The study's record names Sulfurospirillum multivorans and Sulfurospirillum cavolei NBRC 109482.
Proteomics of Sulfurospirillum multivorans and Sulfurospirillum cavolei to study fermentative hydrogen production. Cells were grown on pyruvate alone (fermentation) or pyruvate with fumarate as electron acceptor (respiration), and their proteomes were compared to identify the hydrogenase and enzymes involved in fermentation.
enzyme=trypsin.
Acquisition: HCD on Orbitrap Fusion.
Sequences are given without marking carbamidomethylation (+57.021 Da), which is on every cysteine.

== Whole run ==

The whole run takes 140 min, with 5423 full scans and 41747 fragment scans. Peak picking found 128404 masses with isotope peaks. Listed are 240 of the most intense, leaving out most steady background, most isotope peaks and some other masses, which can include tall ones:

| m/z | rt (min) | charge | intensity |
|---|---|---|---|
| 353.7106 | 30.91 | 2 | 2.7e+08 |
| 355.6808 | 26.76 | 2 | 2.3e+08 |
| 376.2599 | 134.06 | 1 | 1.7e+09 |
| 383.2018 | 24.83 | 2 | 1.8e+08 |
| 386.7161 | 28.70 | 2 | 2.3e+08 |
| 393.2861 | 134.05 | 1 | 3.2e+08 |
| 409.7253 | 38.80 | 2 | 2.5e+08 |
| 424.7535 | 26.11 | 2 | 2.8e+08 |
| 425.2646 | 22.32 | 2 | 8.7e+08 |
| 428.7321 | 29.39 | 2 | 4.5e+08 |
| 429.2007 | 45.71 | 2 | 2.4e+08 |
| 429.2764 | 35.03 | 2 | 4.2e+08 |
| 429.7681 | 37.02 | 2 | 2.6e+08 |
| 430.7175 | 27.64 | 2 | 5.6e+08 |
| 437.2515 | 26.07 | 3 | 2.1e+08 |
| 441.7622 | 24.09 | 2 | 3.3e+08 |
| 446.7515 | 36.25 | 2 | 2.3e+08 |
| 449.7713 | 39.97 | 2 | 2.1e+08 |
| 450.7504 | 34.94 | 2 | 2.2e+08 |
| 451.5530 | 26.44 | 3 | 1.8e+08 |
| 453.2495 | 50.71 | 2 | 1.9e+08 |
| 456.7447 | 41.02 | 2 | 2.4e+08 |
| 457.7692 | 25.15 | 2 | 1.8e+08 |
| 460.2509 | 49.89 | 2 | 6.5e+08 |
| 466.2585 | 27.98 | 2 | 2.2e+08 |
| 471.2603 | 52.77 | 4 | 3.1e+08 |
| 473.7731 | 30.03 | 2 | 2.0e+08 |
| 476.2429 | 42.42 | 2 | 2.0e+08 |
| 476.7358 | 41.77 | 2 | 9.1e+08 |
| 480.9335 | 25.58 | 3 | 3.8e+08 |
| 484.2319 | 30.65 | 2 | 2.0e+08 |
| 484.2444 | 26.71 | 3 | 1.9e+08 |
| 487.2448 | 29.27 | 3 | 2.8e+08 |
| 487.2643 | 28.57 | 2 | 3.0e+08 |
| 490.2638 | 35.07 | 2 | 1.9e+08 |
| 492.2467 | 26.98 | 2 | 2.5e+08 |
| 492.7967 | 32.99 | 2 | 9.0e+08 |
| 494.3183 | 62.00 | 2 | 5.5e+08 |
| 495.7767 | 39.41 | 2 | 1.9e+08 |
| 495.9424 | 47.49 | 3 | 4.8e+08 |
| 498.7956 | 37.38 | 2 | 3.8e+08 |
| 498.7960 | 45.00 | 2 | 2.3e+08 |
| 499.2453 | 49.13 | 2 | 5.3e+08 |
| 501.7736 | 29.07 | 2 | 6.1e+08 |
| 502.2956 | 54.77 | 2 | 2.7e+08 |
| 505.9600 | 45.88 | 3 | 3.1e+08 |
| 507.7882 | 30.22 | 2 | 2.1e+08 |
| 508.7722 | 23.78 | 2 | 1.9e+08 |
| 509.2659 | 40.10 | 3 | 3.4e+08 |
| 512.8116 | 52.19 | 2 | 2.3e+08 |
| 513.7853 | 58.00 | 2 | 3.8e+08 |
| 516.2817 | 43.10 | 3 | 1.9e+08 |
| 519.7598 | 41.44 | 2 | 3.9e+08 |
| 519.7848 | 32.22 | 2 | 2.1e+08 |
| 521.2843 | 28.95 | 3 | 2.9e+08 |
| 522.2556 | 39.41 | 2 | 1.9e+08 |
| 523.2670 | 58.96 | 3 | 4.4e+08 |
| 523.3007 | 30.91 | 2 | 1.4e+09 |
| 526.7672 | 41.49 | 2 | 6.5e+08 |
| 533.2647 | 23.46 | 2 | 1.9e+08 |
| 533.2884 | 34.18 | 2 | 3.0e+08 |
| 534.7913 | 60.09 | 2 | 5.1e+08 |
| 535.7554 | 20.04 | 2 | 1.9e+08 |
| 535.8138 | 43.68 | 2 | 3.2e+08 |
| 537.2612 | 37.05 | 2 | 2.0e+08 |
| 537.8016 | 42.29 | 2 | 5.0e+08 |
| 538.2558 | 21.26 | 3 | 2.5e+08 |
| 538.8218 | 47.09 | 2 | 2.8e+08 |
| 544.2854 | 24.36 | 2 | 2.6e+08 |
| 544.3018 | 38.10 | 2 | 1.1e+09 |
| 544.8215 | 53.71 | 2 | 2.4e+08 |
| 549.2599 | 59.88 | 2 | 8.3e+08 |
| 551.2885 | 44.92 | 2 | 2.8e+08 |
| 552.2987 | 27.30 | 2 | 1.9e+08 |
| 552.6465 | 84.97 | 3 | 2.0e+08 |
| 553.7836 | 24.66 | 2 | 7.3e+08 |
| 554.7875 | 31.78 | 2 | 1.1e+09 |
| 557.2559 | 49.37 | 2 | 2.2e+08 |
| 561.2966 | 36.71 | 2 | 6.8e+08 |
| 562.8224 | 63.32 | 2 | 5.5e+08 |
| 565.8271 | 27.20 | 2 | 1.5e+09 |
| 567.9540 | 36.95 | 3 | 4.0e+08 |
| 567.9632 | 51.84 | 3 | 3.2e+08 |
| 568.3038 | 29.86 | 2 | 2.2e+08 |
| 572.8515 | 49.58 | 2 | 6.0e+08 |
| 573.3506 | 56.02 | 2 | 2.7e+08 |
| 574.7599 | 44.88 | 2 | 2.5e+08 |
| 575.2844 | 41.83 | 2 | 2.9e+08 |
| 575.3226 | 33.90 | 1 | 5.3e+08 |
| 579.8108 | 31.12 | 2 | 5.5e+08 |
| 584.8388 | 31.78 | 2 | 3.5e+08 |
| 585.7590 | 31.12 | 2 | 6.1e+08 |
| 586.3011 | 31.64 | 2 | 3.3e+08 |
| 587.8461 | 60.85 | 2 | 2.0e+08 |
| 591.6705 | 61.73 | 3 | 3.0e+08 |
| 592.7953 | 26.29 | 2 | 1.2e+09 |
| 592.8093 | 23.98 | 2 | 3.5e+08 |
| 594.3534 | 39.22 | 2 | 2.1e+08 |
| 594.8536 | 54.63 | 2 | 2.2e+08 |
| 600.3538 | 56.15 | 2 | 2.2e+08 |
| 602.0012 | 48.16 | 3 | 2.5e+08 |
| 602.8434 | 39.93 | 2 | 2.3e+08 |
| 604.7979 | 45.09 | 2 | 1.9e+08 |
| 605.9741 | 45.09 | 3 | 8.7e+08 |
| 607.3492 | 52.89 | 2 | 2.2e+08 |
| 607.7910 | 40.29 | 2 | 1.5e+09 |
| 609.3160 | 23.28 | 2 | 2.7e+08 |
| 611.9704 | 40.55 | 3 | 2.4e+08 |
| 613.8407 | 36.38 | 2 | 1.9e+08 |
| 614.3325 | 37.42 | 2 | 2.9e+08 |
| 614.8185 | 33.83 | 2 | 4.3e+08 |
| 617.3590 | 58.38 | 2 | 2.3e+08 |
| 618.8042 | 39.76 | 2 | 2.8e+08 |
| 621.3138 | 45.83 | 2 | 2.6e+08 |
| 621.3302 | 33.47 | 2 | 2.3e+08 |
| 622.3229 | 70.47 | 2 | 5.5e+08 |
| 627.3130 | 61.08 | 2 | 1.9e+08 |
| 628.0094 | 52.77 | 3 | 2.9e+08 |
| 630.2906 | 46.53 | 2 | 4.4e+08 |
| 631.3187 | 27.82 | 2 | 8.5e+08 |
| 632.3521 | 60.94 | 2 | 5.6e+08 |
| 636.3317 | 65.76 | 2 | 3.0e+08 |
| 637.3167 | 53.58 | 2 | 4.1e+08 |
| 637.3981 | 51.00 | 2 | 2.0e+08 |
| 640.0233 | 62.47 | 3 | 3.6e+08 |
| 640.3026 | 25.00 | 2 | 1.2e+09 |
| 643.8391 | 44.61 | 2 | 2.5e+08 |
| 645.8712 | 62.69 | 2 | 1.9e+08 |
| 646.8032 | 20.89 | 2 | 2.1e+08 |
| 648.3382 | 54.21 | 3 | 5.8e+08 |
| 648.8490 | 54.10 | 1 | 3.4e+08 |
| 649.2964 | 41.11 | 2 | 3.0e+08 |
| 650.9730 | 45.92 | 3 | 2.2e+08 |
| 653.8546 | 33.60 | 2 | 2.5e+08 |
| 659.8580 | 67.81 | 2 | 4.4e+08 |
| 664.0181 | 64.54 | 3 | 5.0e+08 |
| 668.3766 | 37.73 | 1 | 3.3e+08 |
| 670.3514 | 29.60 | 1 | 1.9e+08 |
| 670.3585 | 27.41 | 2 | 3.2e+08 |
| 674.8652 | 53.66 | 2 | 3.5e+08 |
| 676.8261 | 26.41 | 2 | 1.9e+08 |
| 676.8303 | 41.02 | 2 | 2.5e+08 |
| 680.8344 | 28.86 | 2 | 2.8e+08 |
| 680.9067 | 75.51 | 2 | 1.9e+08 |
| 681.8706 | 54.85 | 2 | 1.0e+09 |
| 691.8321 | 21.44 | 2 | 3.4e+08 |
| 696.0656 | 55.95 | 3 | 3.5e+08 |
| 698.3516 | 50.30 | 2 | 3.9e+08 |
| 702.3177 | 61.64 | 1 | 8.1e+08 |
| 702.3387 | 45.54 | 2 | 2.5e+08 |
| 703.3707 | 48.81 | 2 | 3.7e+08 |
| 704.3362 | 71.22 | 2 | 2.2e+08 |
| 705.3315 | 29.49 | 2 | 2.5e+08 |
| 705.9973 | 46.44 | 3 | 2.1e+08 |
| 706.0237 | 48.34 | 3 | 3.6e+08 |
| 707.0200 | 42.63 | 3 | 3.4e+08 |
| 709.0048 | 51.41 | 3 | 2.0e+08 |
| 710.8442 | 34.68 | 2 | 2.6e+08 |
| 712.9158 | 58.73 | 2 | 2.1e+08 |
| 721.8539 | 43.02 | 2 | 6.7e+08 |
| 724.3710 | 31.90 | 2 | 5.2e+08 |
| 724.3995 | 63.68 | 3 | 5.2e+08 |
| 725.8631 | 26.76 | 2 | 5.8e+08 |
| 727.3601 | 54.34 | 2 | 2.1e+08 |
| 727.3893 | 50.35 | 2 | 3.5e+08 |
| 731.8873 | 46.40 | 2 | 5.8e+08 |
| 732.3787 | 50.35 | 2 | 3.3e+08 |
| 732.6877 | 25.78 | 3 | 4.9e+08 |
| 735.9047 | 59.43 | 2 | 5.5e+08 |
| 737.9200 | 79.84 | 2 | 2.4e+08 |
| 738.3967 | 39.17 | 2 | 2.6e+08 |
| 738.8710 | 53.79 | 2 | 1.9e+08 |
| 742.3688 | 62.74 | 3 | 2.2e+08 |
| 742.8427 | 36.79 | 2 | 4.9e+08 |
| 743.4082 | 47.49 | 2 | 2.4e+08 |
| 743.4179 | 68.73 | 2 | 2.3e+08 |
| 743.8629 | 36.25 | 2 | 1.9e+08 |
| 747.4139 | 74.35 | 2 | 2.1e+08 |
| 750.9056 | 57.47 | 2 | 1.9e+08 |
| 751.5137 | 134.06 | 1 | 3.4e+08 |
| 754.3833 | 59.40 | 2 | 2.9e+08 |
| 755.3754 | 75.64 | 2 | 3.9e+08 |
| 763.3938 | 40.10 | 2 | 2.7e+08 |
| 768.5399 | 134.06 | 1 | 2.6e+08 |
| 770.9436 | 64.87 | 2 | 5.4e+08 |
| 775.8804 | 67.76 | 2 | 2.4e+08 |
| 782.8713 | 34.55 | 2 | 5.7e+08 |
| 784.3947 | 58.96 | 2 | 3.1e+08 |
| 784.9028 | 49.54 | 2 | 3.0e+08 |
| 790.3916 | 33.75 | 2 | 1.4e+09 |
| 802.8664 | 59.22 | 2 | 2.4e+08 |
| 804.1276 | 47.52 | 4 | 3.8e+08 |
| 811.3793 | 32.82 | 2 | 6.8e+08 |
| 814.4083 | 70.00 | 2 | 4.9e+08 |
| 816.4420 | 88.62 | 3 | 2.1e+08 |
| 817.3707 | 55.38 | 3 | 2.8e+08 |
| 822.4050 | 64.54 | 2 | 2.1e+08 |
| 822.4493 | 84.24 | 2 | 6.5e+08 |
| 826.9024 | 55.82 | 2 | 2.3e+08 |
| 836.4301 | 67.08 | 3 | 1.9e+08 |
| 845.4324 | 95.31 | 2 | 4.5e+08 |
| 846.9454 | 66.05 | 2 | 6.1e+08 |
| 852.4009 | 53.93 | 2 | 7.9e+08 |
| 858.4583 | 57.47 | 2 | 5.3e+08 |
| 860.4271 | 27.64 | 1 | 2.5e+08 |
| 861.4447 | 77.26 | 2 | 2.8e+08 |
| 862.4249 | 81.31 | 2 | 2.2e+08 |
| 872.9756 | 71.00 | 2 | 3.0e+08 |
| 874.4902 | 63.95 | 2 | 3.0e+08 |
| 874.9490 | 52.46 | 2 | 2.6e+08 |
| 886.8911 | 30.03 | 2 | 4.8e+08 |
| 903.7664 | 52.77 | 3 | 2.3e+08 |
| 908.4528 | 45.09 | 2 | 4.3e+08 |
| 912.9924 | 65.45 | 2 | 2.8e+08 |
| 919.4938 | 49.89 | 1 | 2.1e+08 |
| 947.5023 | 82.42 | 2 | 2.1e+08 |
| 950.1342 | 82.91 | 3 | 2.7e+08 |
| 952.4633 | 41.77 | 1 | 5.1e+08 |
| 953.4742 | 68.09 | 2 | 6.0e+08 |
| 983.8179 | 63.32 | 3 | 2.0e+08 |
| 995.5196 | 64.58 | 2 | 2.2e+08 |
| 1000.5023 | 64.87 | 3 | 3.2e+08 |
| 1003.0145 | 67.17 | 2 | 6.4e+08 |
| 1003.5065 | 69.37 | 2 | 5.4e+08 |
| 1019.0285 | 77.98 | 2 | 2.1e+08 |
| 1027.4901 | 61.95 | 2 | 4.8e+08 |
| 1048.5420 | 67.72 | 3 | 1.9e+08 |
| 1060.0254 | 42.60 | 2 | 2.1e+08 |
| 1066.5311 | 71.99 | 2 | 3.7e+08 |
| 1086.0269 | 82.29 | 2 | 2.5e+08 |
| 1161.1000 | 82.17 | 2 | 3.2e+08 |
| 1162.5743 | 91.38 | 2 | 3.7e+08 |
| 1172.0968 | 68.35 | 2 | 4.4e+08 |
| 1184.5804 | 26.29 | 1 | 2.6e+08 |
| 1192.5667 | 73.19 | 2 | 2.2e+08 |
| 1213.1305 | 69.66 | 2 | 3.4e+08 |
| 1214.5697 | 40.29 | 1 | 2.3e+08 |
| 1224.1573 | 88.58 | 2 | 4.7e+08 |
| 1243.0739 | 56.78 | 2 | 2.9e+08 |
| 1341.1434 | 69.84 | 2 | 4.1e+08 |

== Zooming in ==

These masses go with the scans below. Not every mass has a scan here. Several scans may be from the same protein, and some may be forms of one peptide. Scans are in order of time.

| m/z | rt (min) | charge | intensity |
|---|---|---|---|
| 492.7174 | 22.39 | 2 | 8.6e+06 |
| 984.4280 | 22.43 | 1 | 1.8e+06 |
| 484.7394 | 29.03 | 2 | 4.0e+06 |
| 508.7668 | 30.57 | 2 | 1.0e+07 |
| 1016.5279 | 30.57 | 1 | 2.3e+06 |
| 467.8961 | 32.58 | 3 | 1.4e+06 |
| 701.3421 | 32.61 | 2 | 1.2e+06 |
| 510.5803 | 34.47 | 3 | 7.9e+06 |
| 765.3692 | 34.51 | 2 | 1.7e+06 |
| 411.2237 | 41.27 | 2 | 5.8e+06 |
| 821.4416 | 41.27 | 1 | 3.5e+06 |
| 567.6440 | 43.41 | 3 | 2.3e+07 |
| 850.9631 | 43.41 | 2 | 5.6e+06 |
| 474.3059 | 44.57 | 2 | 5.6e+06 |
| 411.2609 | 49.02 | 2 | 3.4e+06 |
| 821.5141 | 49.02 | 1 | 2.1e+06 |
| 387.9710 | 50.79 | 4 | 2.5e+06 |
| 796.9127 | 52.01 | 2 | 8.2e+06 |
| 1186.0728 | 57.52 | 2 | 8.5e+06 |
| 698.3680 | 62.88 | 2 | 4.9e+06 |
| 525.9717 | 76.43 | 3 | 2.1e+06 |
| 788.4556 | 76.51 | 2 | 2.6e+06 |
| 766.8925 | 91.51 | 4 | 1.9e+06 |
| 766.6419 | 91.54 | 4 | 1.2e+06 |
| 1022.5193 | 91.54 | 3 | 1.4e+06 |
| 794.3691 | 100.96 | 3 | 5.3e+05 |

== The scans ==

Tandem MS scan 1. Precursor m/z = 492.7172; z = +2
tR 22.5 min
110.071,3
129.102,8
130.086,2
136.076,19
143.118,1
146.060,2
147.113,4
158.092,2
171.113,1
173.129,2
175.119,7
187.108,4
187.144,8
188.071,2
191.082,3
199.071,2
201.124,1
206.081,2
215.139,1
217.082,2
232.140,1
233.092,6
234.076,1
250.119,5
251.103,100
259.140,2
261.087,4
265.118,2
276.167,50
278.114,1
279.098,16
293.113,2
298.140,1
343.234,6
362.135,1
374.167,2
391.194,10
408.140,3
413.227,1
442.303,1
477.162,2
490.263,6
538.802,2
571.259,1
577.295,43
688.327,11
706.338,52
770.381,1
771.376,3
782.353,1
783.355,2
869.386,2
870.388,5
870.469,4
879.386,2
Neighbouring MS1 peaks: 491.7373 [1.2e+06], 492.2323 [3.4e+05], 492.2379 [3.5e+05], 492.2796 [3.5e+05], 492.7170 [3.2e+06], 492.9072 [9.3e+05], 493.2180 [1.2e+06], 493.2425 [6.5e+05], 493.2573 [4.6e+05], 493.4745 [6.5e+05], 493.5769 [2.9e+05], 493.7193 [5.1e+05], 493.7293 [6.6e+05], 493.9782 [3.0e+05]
Assignment: DYESVDTR, probability 99%
From: diguanylate cyclase (SMUL_0757, A0AA86AM56)
Interpreted peaks:
a2 251.10
y6 706.34
y2 276.17
y5 577.30
immonium Y 136.08
b2 279.10
y6-H2O 688.33
y3 391.19
y1 175.12
y4 490.26
SV internal 187.11
b2-H2O 261.09
b3 408.14
y3-NH3 374.17
YE internal 293.11
y2-NH3 259.14
ES internal 217.08
ES-H2O internal 199.07
b4-H2O 477.16
YE-CO internal 265.12
y1-NH3 158.09

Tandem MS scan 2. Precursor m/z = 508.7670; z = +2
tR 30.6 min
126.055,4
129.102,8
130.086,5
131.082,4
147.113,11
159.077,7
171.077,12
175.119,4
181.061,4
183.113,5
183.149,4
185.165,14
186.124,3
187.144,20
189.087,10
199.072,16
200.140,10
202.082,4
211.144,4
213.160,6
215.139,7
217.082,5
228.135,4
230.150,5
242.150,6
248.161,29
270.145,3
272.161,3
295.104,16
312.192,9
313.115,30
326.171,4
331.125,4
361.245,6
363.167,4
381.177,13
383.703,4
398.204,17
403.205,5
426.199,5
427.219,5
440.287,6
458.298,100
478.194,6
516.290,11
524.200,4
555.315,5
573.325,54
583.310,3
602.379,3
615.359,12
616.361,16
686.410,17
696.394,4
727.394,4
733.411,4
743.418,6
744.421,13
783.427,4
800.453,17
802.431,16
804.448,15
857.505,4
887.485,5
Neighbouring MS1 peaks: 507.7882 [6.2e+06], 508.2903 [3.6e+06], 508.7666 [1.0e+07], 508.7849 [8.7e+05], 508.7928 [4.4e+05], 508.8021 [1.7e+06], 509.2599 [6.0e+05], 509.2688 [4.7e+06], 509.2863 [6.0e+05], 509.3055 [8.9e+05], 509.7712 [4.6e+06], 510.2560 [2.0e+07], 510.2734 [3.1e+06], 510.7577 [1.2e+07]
Assignment: ESNIDPLTK, probability 99%
From: diguanylate cyclase (SMUL_0757, A0AA86AM56)
Interpreted peaks:
y4 458.30
y5 573.33
b3-H2O 313.12
y2 248.16
LT-CO internal 187.14
y6 686.41
y7 800.45
b2-H2O 199.07
y1 147.11
NI-CO internal 200.14
a2 189.09
PLT internal 312.19
y1-H2O 129.10
LT internal 215.14
y4-H2O 440.29
y3 361.25
b4-H2O 426.20
y5-H2O 555.32
b2 217.08
y2-H2O 230.15
DPLT internal 427.22
y8 887.49
y1-NH3 130.09
SN internal 202.08
IDP internal 326.17
PL internal 211.14
b3 331.13
NI internal 228.14
y7-NH3 783.43
PL-CO internal 183.15
Likely co-fragmented peptide: SALQVINNR [z=2] - b2 159.08, y1 175.12, b3 272.16, y3 403.21, y4 516.29, y5 615.36, y6 743.42

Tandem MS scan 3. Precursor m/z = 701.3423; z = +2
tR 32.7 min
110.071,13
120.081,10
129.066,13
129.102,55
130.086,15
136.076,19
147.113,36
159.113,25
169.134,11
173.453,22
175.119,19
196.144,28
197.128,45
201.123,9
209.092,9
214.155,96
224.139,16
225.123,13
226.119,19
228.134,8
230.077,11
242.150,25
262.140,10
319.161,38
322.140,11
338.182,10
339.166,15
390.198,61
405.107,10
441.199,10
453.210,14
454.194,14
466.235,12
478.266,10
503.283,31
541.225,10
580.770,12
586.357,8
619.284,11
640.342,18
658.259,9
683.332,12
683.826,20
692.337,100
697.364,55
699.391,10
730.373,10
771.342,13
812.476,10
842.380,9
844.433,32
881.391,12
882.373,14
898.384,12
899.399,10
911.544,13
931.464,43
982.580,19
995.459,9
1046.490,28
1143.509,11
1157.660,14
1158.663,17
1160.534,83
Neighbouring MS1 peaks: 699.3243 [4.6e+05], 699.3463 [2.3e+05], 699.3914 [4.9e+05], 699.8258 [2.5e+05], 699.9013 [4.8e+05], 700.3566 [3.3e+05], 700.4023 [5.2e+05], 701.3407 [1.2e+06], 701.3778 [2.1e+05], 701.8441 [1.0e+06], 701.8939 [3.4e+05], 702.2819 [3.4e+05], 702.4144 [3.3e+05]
Assignment: QINDSFGHIAGDK, probability 99%
From: diguanylate cyclase (SMUL_0757, A0AA86AM56)
Interpreted peaks:
p-H2O++ 692.34
a2 214.16
y11 1160.53
y4 390.20
y7 697.36
y1-H2O 129.10
y9 931.46
y3 319.16
y1 147.11
y8 844.43
y5 503.28
y10 1046.49
b2 242.15
y6 640.34
b2-H2O 224.14
b3-NH3 339.17
y1-NH3 130.09
b8-NH3 882.37
b4-NH3 454.19
b4-H2O 453.21
immonium H 110.07
b2-NH3 225.12
AG internal 129.07
y11++ 580.77
y9++ 466.24
b8-H2O 881.39
ND internal 230.08
y11-NH3 1143.51
b12-H2O++ 619.28
b8 899.40
b5-NH3 541.23
immonium F 120.08
b8-H2O++ 441.20
b3-H2O 338.18
y2 262.14
b9-NH3 995.46
IN internal 228.13
Likely co-fragmented peptide: TGYVAVIGRPNAGK [z=2] - b3 322.14, y7 699.39, y8 812.48, y9 911.54, y10 982.58

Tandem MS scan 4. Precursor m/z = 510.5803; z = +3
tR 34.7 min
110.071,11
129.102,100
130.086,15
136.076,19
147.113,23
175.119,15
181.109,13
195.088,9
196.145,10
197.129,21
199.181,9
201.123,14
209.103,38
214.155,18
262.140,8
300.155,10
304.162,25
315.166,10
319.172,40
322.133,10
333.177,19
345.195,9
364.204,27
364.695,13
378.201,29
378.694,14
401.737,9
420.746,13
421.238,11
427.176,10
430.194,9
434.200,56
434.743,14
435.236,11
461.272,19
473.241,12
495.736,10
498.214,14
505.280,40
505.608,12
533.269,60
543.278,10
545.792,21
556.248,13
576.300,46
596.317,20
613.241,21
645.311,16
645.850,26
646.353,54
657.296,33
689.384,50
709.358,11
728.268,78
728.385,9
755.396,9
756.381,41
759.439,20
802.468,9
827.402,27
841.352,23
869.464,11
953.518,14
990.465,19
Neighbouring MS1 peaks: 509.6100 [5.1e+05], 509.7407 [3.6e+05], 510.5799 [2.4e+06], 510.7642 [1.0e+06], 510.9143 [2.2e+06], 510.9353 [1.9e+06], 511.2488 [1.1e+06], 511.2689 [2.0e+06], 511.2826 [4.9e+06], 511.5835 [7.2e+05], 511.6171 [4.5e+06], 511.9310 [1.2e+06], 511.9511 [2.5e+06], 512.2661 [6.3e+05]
Assignment: HAMSADDLLDKADK, probability 99%
From: diguanylate cyclase (SMUL_0757, A0AA86AM56)
Interpreted peaks:
y1-H2O 129.10
b7 728.27
y6 689.38
y5 576.30
b2 209.10
b8 841.35
y1 147.11
b6 613.24
y4 461.27
y3 333.18
y1-NH3 130.09
b5 498.21
a2 181.11
immonium H 110.07
y10-H2O++ 543.28
y3-H2O 315.17
b3-H2O 322.13
b4 427.18
DKAD internal 430.19
y6++ 345.20
y7++ 401.74
y7 802.47
y2 262.14
Likely co-fragmented peptide: IKADIYAVTHDER [z=3] - y1 175.12, y2 304.16, y4 556.25, y5 657.30, y7 827.40, y8 990.47

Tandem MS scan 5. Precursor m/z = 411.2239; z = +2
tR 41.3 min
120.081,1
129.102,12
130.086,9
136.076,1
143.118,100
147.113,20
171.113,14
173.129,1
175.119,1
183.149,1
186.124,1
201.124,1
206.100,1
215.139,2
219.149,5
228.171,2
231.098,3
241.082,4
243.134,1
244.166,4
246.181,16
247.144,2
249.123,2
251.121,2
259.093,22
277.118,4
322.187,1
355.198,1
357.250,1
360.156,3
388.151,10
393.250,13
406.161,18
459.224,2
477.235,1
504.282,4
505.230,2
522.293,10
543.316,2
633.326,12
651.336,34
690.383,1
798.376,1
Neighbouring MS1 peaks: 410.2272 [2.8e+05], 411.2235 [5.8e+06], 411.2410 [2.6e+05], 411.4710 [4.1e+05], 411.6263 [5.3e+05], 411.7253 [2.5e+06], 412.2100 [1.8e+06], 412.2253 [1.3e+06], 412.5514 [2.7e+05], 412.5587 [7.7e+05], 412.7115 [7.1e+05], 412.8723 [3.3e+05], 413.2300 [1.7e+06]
Assignment: GLEEFVK, probability 99%
From: diguanylate cyclase (SMUL_0757, A0AA86AM56)
Interpreted peaks:
a2 143.12
y5 651.34
EE internal 259.09
y1 147.11
EEF internal 406.16
y2 246.18
b2 171.11
y3 393.25
y5-H2O 633.33
y1-H2O 129.10
EEF-H2O internal 388.15
y4 522.29
y1-NH3 130.09
FV-CO internal 219.15
EF internal 277.12
y4-H2O 504.28
EE-H2O internal 241.08
EE-CO internal 231.10
LE-CO internal 215.14
y2-H2O 228.17
EF-CO internal 249.12
EEFV internal 505.23
FV internal 247.14
immonium F 120.08
LE internal 243.13

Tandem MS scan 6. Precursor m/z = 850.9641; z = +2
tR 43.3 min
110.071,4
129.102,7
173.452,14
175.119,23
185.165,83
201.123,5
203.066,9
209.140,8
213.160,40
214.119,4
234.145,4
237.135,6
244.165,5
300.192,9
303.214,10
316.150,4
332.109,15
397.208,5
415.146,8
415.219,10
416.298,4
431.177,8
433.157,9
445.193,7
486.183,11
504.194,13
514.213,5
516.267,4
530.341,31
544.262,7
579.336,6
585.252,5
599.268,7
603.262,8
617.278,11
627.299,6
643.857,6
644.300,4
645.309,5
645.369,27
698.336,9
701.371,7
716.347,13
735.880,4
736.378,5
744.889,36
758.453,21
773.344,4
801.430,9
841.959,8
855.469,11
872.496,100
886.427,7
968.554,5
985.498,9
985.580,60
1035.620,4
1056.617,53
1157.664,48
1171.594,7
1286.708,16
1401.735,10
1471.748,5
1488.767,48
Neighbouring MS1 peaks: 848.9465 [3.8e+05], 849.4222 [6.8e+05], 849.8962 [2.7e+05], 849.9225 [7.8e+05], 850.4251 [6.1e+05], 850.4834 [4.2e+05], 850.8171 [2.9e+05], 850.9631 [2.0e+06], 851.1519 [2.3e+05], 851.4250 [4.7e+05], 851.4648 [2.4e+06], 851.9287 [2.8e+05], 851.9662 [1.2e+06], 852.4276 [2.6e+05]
Assignment: VISDETAINIDNIKR, probability 99%
From: diguanylate cyclase (SMUL_0757, A0AA86AM56)
Interpreted peaks:
y7 872.50
a2 185.17
y8 985.58
y9 1056.62
y13 1488.77
y10 1157.66
b2 213.16
y13++ 744.89
y4 530.34
y5 645.37
y1 175.12
y6 758.45
y11 1286.71
SDE internal 332.11
b7 716.35
y7-NH3 855.47
b4 415.22
y12 1401.74
y2 303.21
b7-H2O 698.34
SD internal 203.07
SDET internal 433.16
y14++ 801.43
b3 300.19
p-H2O++ 841.96
b5 544.26
y12++ 701.37
ISDE internal 445.19
b11 1171.59
y11++ 643.86
b6-H2O 627.30
y10++ 579.34
y8-NH3 968.55
y13-NH3++ 736.38
b6 645.31
IS internal 201.12
y13-NH3 1471.75
b4-H2O 397.21
y13-H2O++ 735.88
y3 416.30
a5 516.27
ISD internal 316.15
Likely co-fragmented peptide: VNPGYSVVLEGHTDSK [z=2] - b2 214.12, y2 234.15, y6 644.30, y7 773.34, y8 886.43, y9 985.50

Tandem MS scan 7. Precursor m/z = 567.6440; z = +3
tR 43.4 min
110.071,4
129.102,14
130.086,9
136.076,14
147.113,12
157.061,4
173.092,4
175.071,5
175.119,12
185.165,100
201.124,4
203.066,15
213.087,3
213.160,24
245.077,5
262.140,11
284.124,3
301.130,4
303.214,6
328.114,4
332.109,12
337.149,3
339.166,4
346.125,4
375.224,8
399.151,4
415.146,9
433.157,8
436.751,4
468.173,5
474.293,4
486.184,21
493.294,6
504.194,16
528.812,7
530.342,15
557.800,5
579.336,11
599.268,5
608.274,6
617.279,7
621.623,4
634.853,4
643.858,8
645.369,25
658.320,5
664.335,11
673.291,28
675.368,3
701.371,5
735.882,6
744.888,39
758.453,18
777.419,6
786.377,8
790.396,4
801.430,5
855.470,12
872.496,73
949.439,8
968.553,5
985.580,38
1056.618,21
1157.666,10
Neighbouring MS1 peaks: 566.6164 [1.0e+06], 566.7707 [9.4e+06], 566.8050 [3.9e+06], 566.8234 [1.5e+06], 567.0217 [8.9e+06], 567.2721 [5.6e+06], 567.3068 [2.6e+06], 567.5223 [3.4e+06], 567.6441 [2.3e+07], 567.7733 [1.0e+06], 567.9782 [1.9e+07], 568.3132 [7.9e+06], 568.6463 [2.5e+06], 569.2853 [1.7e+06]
Same neutral mass as scan 6, at another charge and at about the same time. The peaks in common include that scan's y8, y9, y10, y10++, y11++, y12++, y13++ and y14++.
Assignment: VISDETAINIDNIKR, probability 99%
From: diguanylate cyclase (SMUL_0757, A0AA86AM56)
Interpreted peaks:
a2 185.17
y7 872.50
y13++ 744.89
y8 985.58
y5 645.37
b2 213.16
y9 1056.62
y6 758.45
SD internal 203.07
y4 530.34
y1 175.12
SDE internal 332.11
y7-NH3 855.47
y10++ 579.34
y10 1157.67
SDET internal 433.16
y11++ 643.86
y9++ 528.81
y13-H2O++ 735.88
y2 303.21
y8++ 493.29
y8-NH3 968.55
SD-CO internal 175.07
DE internal 245.08
y14++ 801.43
y12++ 701.37
y7++ 436.75
IS internal 201.12
DET-H2O internal 328.11
y11-H2O++ 634.85
DET internal 346.13
TA internal 173.09
Likely co-fragmented peptide: TREGNDLYHEMKDSNVLDK [z=4] - y1 147.11, y2 262.14, y3 375.22, y4 474.29, b6 673.29, y6 675.37, b7 786.38, y7 790.40, b8 949.44

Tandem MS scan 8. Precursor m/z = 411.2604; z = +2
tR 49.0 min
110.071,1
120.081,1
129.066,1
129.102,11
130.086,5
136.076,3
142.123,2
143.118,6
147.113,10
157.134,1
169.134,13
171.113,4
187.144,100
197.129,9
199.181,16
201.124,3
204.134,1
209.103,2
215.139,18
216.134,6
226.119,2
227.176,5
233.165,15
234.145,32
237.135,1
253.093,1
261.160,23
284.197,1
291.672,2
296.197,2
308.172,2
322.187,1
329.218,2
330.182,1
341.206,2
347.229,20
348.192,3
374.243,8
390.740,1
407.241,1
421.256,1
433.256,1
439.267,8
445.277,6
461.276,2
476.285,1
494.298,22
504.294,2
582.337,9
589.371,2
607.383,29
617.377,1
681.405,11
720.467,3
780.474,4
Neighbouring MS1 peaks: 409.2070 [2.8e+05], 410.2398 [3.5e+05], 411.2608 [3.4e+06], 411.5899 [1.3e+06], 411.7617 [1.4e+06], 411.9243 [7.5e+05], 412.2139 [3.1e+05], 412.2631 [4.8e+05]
Assignment: TLIFLSK, probability 99%
From: diguanylate cyclase (SMUL_0757, A0AA86AM56)
Interpreted peaks:
a2 187.14
y2 234.15
y5 607.38
IF internal 261.16
y4 494.30
y3 347.23
b2 215.14
LI-CO internal 199.18
IF-CO internal 233.17
y1-H2O 129.10
y1 147.11
b2-H2O 197.13
LIF internal 374.24
y2-H2O 216.13
y1-NH3 130.09
LI internal 227.18
y6 720.47
FLS internal 348.19
LS internal 201.12
y3-H2O 329.22
IFLS internal 461.28
y5-H2O 589.37
immonium F 120.08
FLS-H2O internal 330.18
y4-H2O 476.29

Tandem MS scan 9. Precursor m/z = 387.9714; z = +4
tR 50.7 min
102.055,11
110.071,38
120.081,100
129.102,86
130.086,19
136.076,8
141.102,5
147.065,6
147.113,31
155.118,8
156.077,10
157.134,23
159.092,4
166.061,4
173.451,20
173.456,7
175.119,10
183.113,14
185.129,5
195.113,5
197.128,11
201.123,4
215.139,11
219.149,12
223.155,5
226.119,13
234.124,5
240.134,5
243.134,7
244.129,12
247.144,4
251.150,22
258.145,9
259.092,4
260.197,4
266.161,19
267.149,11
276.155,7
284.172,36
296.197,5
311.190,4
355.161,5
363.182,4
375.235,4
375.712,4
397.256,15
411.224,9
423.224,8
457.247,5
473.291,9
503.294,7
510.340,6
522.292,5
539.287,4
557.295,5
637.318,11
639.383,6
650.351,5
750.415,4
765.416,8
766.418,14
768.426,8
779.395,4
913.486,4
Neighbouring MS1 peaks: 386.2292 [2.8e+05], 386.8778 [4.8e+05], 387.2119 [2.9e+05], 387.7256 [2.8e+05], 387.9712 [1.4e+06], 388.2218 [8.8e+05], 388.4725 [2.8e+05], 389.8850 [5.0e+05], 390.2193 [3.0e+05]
Assignment: no reliable match

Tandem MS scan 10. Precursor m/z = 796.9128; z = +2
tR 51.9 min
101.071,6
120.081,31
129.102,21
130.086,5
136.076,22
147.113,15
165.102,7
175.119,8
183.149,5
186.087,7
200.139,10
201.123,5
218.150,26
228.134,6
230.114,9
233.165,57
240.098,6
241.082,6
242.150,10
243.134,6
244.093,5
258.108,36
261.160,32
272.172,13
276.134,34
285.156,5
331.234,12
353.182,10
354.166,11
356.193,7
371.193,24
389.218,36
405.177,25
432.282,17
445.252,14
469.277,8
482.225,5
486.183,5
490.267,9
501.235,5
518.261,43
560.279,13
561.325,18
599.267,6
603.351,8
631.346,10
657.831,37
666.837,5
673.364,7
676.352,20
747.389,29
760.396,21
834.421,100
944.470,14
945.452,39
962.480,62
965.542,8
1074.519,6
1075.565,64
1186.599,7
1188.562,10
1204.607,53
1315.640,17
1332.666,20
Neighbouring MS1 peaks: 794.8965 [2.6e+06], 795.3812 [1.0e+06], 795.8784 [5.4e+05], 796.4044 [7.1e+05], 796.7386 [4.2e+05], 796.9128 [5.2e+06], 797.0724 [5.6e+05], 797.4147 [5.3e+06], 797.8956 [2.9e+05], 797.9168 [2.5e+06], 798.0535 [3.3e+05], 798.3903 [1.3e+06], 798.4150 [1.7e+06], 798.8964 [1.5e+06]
Assignment: IFQELQSADETIAK, probability 99%
From: diguanylate cyclase (SMUL_0757, A0AA86AM56)
Interpreted peaks:
y8 834.42
y10 1075.57
y9 962.48
a2 233.17
y11 1204.61
b4 518.26
y9-NH3 945.45
y12-H2O++ 657.83
QE internal 258.11
b3 389.22
FQ internal 276.13
b2 261.16
immonium F 120.08
y7 747.39
y2 218.15
FQE internal 405.18
QEL internal 371.19
y1-H2O 129.10
y12 1332.67
y6 676.35
y5 561.33
y4 432.28
y12-NH3 1315.64
y1 147.11
y9-H2O 944.47
y3 331.23
b5 631.35
y2-H2O 200.14
QEL-H2O internal 353.18
LQ internal 242.15
a4 490.27
QE-CO internal 230.11
a5 603.35
y11-H2O 1186.60
QE-H2O internal 240.10
immonium Q 101.07
EL internal 243.13
b4-NH3 501.24
y1-NH3 130.09
y12++ 666.84
y2-NH3 201.12

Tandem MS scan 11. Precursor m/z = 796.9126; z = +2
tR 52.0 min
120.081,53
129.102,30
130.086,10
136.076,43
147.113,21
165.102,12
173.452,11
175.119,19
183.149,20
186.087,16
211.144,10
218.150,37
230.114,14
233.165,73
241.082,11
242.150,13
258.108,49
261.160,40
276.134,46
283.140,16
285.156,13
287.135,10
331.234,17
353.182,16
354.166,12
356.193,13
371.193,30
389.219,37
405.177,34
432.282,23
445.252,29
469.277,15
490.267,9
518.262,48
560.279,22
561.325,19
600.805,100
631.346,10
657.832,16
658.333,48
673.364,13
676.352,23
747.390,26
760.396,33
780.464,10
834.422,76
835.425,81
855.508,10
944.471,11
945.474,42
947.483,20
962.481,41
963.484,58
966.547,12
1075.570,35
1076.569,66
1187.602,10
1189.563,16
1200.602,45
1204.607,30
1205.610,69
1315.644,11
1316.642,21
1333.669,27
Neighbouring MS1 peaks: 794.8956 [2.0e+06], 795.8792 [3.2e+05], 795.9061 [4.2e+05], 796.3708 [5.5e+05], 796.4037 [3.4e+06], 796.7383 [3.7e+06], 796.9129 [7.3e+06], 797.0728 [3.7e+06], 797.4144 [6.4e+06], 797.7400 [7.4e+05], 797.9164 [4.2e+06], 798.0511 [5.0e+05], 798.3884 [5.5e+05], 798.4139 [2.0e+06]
The same precursor as scan 10 and at about the same time. Recurring here: scan 10's y4, y5, y6, y7, y8, y9, y10 and y11.
Assignment: IFQELQSADETIAK, probability 99%
From: diguanylate cyclase (SMUL_0757, A0AA86AM56)
Interpreted peaks:
y8 iso1 835.43
y8 834.42
a2 233.17
immonium F 120.08
b4 518.26
y9 962.48
b2 261.16
y2 218.15
b3 389.22
y10 1075.57
FQE internal 405.18
QEL internal 371.19
y1-H2O 129.10
y11 1204.61
y7 747.39
y4 432.28
y6 676.35
y1 147.11
y5 561.33
y3 331.23
QEL-H2O internal 353.18
y12-H2O++ 657.83
y12-NH3 1315.64
y9-H2O 944.47
y1-NH3 130.09
b5 631.35
QSA internal 287.14
a4 490.27

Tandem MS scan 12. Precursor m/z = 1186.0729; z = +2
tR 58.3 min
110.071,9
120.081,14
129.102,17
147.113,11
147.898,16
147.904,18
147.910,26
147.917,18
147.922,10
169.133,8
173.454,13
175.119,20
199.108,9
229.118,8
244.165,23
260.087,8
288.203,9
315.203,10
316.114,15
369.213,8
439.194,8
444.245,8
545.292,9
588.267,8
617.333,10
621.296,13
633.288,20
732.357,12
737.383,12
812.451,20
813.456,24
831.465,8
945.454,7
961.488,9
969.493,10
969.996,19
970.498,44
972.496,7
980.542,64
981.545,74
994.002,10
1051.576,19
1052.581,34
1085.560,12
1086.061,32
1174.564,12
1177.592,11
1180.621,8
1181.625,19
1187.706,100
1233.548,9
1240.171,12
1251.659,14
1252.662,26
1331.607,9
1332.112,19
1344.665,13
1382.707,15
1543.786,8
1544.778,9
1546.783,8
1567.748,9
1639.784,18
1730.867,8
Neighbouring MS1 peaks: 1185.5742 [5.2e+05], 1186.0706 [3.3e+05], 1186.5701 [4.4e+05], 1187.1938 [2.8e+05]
Assignment: no peptide assigned

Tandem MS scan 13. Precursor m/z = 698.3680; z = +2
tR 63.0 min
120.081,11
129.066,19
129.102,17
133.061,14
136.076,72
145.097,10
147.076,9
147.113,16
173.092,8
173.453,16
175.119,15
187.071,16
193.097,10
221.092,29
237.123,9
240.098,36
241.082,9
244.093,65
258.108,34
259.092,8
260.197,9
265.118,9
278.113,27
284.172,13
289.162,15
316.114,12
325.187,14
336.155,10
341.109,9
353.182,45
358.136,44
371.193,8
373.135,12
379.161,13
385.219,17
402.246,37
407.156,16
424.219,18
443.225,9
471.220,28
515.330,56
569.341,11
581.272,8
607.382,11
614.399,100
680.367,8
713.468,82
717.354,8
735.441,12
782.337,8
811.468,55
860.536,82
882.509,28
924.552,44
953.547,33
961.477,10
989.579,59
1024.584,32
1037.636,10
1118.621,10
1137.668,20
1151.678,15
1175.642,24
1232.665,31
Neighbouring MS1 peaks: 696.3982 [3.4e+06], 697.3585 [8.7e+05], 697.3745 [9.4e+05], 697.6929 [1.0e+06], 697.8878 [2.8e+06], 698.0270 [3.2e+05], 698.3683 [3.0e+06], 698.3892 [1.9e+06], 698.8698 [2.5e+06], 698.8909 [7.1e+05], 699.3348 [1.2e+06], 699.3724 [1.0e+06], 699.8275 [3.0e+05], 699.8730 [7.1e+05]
Assignment: YGGEEFVVILNR, probability 99%
From: diguanylate cyclase (SMUL_0757, A0AA86AM56)
Interpreted peaks:
y5 614.40
y7 860.54
y6 713.47
immonium Y 136.08
GGE internal 244.09
y8 989.58
y4 515.33
y3 402.25
y11 1232.67
b2 221.09
b3 278.11
y10 1175.64
y3-NH3 385.22
GE internal 187.07
b4 407.16
y2 289.16
y1 175.12
a4 379.16
GEE internal 316.11
GGEE internal 373.14
immonium F 120.08
y9 1118.62
a2 193.10
EE-H2O internal 241.08
EE internal 259.09
b7 782.34
Likely co-fragmented peptide: EQLAAFQYAIIK [z=2] - y1 147.11, b2 258.11, y2 260.20, b3 371.19, y5 607.38, y6 735.44, y7 882.51, y8 953.55, y9 1024.58, y10 1137.67

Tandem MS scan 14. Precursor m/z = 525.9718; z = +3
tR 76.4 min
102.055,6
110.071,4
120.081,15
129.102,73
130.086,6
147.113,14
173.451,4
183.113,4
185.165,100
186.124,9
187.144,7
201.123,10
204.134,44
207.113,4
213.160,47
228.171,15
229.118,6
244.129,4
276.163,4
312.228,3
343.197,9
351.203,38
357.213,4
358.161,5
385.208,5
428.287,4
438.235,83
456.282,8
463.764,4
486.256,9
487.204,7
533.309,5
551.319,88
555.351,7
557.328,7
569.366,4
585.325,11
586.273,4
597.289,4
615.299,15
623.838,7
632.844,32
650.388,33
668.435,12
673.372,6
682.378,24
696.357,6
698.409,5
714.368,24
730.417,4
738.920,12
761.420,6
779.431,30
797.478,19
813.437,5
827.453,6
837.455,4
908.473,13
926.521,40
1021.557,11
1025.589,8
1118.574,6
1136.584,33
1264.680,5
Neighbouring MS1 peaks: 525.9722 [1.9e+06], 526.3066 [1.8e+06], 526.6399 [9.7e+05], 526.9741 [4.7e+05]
Assignment: VLVKDLEEVLSFGK, probability 99%
From: diguanylate cyclase (SMUL_0757, A0AA86AM56)
Interpreted peaks:
a2 185.17
y5 551.32
y4 438.24
y1-H2O 129.10
b2 213.16
y2 204.13
b8 926.52
y3 351.20
y10 1136.58
y6 650.39
y11++ 632.84
y7 779.43
y12++ 682.38
b7 797.48
immonium F 120.08
VK internal 228.17
y1 147.11
y8 908.47
y13++ 738.92
b6 668.44
y9 1021.56
LS internal 201.12
KDLE internal 486.26
y2-H2O 186.12
VKD internal 343.20
b9 1025.59
LVKD internal 456.28
y11-H2O++ 623.84
b5 555.35
DLEE internal 487.20
y12-H2O++ 673.37
y7-H2O 761.42
immonium E 102.06
y1-NH3 130.09
DL internal 229.12
y10-H2O 1118.57
y11 1264.68
y5-H2O 533.31
DLE internal 358.16
LS-H2O internal 183.11
y5++ 276.16
KD internal 244.13
KDL internal 357.21
b8++ 463.76
b3 312.23

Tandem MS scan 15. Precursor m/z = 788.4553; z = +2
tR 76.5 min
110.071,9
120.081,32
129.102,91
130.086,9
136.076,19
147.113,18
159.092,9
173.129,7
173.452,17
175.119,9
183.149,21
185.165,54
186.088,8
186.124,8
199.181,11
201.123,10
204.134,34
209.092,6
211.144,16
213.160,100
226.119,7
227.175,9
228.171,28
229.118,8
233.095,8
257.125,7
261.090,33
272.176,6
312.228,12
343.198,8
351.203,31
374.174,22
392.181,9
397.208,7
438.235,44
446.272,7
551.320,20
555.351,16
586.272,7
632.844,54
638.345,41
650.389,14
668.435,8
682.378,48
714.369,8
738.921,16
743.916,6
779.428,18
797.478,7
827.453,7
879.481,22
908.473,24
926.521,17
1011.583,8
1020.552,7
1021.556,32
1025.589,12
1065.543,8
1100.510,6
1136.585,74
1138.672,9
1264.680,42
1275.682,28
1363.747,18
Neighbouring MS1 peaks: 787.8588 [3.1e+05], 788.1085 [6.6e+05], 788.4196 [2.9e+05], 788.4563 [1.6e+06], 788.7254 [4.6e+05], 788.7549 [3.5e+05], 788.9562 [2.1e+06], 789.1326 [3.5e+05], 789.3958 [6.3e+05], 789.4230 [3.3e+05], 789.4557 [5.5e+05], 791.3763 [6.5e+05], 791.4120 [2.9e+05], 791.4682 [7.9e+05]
The same neutral mass as scan 14, at another charge and at about the same time. Recurring here: scan 14's y7, y8, y9, y10, y11, y11++, y12++ and y13++.
Assignment: VLVKDLEEVLSFGK, probability 99%
From: diguanylate cyclase (SMUL_0757, A0AA86AM56)
Interpreted peaks:
b2 213.16
y1-H2O 129.10
y10 1136.59
a2 185.17
y11++ 632.84
y12++ 682.38
y4 438.24
y11 1264.68
y2 204.13
y9 1021.56
immonium F 120.08
y3 351.20
VK internal 228.17
y8 908.47
y5 551.32
y1 147.11
y12 1363.75
y7 779.43
b8 926.52
y13++ 738.92
b5 555.35
y6 650.39
b9 1025.59
b3 312.23
LS internal 201.12
b10 1138.67
y1-NH3 130.09
b6 668.44
DL internal 229.12
y2-H2O 186.12
VKD internal 343.20
b7 797.48
LS-CO internal 173.13

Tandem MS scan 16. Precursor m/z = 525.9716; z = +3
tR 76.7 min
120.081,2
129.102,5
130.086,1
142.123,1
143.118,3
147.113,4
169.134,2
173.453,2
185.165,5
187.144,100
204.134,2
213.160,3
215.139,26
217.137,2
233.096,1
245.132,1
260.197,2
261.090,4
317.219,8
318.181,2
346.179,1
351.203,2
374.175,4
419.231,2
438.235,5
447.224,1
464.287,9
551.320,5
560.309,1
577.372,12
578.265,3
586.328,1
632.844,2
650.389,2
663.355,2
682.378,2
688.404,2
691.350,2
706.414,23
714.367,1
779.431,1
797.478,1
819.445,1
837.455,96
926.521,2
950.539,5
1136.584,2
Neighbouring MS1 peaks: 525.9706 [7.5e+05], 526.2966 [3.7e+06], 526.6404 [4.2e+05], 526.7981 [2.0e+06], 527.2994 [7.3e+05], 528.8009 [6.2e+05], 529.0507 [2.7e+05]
The same precursor as scan 14 and at about the same time. The peaks in common include that scan's y3, y4, y5, y6, y7, y10, y11++ and y12++.
Assignment: VLVKDLEEVLSFGK, probability 90%
From: diguanylate cyclase (SMUL_0757, A0AA86AM56)
Interpreted peaks:
y1-H2O 129.10
a2 185.17
y5 551.32
y4 438.24
y1 147.11
b2 213.16
b8 926.52
y2 204.13
immonium F 120.08
y3 351.20
y12++ 682.38
y11++ 632.84
y10 1136.58
y6 650.39
y1-NH3 130.09
y7 779.43
b7 797.48
Likely co-fragmented peptide: TLMELFGLK [z=2] - b2 215.14, y2 260.20, y3 317.22, b3 346.18, y4 464.29, y5 577.37, y6 706.41, y7 837.46, y8 950.54

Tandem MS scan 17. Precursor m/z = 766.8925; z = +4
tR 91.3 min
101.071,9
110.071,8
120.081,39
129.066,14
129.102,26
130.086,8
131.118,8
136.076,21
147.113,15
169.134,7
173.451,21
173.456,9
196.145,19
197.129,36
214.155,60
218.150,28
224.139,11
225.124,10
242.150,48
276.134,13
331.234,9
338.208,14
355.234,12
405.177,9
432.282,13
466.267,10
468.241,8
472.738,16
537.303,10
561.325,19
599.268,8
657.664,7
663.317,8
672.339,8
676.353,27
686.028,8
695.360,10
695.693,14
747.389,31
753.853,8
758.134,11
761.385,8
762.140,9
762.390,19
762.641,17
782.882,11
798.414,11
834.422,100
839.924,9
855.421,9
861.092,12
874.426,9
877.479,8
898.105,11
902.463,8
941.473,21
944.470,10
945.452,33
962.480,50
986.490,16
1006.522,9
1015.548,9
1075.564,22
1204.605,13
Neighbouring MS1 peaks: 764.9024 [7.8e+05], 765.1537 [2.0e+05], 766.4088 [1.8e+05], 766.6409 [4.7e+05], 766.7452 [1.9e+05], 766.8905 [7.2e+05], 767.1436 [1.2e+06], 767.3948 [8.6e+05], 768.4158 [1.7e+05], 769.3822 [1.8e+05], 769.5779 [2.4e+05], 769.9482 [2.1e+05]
Assignment: QILQAFDHFQDKIFQELQSADETIAK with an M+1 precursor, probability 98%
From: diguanylate cyclase (SMUL_0757, A0AA86AM56)
Interpreted peaks:
y8 834.42
a2 214.16
y9 962.48
b2 242.15
immonium F 120.08
y9-NH3 945.45
y7 747.39
y2 218.15
y6 676.35
y1-H2O 129.10
y10 1075.56
y24+++ 941.47
p-NH3++++ 762.39
y5 561.33
p-NH3++++ iso1 762.64
b16-NH3++ 986.49
y9-H2O++ 472.74
y1 147.11
b3-NH3 338.21
FQ internal 276.13
y11 1204.61
y4 432.28
y22+++ 861.09
b3 355.23
b2-H2O 224.14
b7-H2O 798.41
y9-H2O 944.47
b4-NH3 466.27
b2-NH3 225.12
b5-NH3 537.30
y3 331.23
p-H2O++++ 762.14
a1 101.07
FQE internal 405.18
b8-H2O++ 468.24
y1-NH3 130.09
immonium H 110.07
b11-H2O++ 663.32

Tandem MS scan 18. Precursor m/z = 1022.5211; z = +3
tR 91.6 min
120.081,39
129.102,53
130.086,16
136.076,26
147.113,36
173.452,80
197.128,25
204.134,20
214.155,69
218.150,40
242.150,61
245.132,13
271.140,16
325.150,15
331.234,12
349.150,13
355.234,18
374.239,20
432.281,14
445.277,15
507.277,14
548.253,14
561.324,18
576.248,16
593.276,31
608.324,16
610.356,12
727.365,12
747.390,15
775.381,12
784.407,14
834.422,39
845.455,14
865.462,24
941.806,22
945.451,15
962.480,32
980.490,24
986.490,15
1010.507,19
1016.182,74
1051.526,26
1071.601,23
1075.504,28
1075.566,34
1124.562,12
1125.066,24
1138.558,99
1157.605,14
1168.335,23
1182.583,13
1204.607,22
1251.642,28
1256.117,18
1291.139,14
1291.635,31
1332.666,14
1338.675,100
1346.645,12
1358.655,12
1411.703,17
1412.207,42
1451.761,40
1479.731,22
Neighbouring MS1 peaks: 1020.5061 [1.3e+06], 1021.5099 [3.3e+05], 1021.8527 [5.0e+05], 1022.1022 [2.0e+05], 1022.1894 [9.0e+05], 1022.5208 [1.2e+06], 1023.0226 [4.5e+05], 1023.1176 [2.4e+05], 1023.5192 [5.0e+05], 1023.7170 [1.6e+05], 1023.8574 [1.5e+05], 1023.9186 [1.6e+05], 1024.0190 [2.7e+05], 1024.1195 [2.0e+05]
Assignment: QILQAFDHFQDKIFQELQSADETIAK with an M+2 precursor, probability 98%
From: diguanylate cyclase (SMUL_0757, A0AA86AM56)
Interpreted peaks:
p-NH3+++ 1016.18
a2 214.16
b2 242.15
y1-H2O 129.10
y24++ iso1 1412.21
y2 218.15
immonium F 120.08
y8 834.42
y1 147.11
y10 1075.57
y9 962.48
y22++ iso1 1291.64
y19++ iso1 1125.07
y13 1479.73
y11 1204.61
b3 355.23
y5 561.32
y24++ 1411.70
y1-NH3 130.09
b16-NH3++ 986.49
y7 747.39
y9-NH3 945.45
y4 432.28
y22++ 1291.14
y12 1332.67
b23-NH3++ 1358.66
y3 331.23
b12-H2O++ 727.37
y23-NH3++ 1346.65
y19++ 1124.56

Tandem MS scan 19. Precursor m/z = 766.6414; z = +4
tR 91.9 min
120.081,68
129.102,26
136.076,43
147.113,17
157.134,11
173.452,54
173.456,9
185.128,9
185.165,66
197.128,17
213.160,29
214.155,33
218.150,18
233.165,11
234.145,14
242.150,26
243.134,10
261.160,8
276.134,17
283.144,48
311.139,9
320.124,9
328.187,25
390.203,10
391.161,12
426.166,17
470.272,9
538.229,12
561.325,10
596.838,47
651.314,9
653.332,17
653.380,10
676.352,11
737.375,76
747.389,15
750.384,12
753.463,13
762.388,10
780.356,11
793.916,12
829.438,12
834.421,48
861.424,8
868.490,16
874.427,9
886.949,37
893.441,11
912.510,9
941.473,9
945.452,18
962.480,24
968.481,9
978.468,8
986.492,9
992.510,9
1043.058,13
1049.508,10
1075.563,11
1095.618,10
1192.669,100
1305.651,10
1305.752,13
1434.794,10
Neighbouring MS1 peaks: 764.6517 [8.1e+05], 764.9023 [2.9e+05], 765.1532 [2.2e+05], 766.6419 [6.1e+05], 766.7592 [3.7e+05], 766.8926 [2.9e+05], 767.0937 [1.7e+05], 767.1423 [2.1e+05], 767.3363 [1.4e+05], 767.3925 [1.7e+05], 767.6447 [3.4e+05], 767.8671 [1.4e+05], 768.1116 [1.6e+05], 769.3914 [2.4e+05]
Against scan 10, this peptide measures about 1470.73 Da heavier. Shared peaks include scan 10's y1, y2, y5, y6, y7, y8, y9 and y10.
Assignment: QILQAFDHFQDKIFQELQSADETIAK, probability 90%
From: diguanylate cyclase (SMUL_0757, A0AA86AM56)
Interpreted peaks:
immonium F 120.08
y8 834.42
a2 214.16
y1-H2O 129.10
b2 242.15
y9 962.48
y9-NH3 945.45
y2 218.15
y1 147.11
y7 747.39
FQD internal 391.16
y10 1075.56
y6 676.35
y5 561.33
p-NH3++++ 762.39
y24+++ 941.47
b16-NH3++ 986.49

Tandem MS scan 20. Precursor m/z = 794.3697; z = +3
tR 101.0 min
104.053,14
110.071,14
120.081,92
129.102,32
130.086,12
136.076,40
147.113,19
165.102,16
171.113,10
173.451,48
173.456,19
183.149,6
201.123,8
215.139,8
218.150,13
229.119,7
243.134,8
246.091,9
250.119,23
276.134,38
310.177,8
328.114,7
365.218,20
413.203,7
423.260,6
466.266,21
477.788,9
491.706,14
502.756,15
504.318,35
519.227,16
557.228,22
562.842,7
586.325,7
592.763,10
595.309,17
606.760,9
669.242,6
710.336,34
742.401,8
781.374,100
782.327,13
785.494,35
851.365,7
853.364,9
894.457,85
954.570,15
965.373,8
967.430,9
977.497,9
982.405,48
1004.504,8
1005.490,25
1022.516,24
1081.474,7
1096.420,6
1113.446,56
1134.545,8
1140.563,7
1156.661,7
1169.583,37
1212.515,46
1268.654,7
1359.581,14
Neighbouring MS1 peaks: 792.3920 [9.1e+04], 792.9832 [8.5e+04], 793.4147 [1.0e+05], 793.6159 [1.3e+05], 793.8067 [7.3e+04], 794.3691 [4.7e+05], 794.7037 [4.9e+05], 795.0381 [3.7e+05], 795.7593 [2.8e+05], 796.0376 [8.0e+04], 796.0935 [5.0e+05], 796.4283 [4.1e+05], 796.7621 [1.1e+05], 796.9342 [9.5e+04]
Assignment: MNN(deam)GNHIAEMVFQLADETFAK, probability 75%; or MNNGN(deam)HIAEMVFQLADETFAK, probability 20%
The site of the modification is ambiguous.
From: diguanylate cyclase (SMUL_0757, A0AA86AM56)
Interpreted peaks, taking the likeliest candidate:
y7 781.37
immonium F 120.08
y8 894.46
b10 1113.45
b9 982.41
b11 1212.52
FQ internal 276.13
y10 1169.58
y6 710.34
y1-H2O 129.10
y9-NH3 1005.49
y9 1022.52
b10++ 557.23
y4 466.27
y3 365.22
y1 147.11
y5 595.31
y9-H2O++ 502.76
immonium H 110.07
b9++ 491.71
b12 1359.58
immonium M 104.05
y2 218.15
b7 782.33
y1-NH3 130.09
b2 246.09
b11++ 606.76
b8 853.36
b9-NH3 965.37
y9-H2O 1004.50
y2-NH3 201.12
y11 1268.65
b6 669.24
b10-NH3 1096.42

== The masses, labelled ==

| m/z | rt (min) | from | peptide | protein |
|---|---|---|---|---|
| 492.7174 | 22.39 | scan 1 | DYESVDTR | diguanylate cyclase (A0AA86AM56) |
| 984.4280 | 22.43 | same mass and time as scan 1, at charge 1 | DYESVDTR | diguanylate cyclase (A0AA86AM56) |
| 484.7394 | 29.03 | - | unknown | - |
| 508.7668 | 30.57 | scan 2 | ESNIDPLTK | diguanylate cyclase (A0AA86AM56) |
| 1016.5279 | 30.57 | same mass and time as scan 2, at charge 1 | ESNIDPLTK | diguanylate cyclase (A0AA86AM56) |
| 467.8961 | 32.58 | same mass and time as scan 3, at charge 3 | QINDSFGHIAGDK | diguanylate cyclase (A0AA86AM56) |
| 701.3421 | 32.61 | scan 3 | QINDSFGHIAGDK | diguanylate cyclase (A0AA86AM56) |
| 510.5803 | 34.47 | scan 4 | HAMSADDLLDKADK | diguanylate cyclase (A0AA86AM56) |
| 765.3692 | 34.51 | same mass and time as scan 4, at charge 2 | HAMSADDLLDKADK | diguanylate cyclase (A0AA86AM56) |
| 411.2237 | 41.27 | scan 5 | GLEEFVK | diguanylate cyclase (A0AA86AM56) |
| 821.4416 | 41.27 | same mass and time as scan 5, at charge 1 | GLEEFVK | diguanylate cyclase (A0AA86AM56) |
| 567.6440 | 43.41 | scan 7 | VISDETAINIDNIKR | diguanylate cyclase (A0AA86AM56) |
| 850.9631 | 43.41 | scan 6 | VISDETAINIDNIKR | diguanylate cyclase (A0AA86AM56) |
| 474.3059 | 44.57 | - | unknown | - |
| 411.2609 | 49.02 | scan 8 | TLIFLSK | diguanylate cyclase (A0AA86AM56) |
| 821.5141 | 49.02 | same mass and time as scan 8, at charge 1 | TLIFLSK | diguanylate cyclase (A0AA86AM56) |
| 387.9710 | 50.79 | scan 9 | unknown | - |
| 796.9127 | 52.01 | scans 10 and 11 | IFQELQSADETIAK | diguanylate cyclase (A0AA86AM56) |
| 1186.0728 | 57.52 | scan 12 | unknown | - |
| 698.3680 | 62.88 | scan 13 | YGGEEFVVILNR | diguanylate cyclase (A0AA86AM56) |
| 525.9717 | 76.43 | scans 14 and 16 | VLVKDLEEVLSFGK | diguanylate cyclase (A0AA86AM56) |
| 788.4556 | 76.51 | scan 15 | VLVKDLEEVLSFGK | diguanylate cyclase (A0AA86AM56) |
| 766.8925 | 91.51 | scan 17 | QILQAFDHFQDKIFQELQSADETIAK with an M+1 precursor | diguanylate cyclase (A0AA86AM56) |
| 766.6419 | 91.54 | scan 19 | QILQAFDHFQDKIFQELQSADETIAK | diguanylate cyclase (A0AA86AM56) |
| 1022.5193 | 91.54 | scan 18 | QILQAFDHFQDKIFQELQSADETIAK with an M+2 precursor | diguanylate cyclase (A0AA86AM56) |
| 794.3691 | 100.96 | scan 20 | MNN(deam)GNHIAEMVFQLADETFAK (site uncertain) | diguanylate cyclase (A0AA86AM56) |

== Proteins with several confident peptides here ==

- Scans 1, 2, 3, 4, 5, 6, 7, 8, 10, 11, 13, 14, 15, 16, 17, 18, 19 and 20: 12 peptides of diguanylate cyclase (SMUL_0757, A0AA86AM56). These scans cover residues 1-21, 81-87, 94-142, 153-161, 167-180, 198-217, 232-243 and 285-298 of its 315 residues.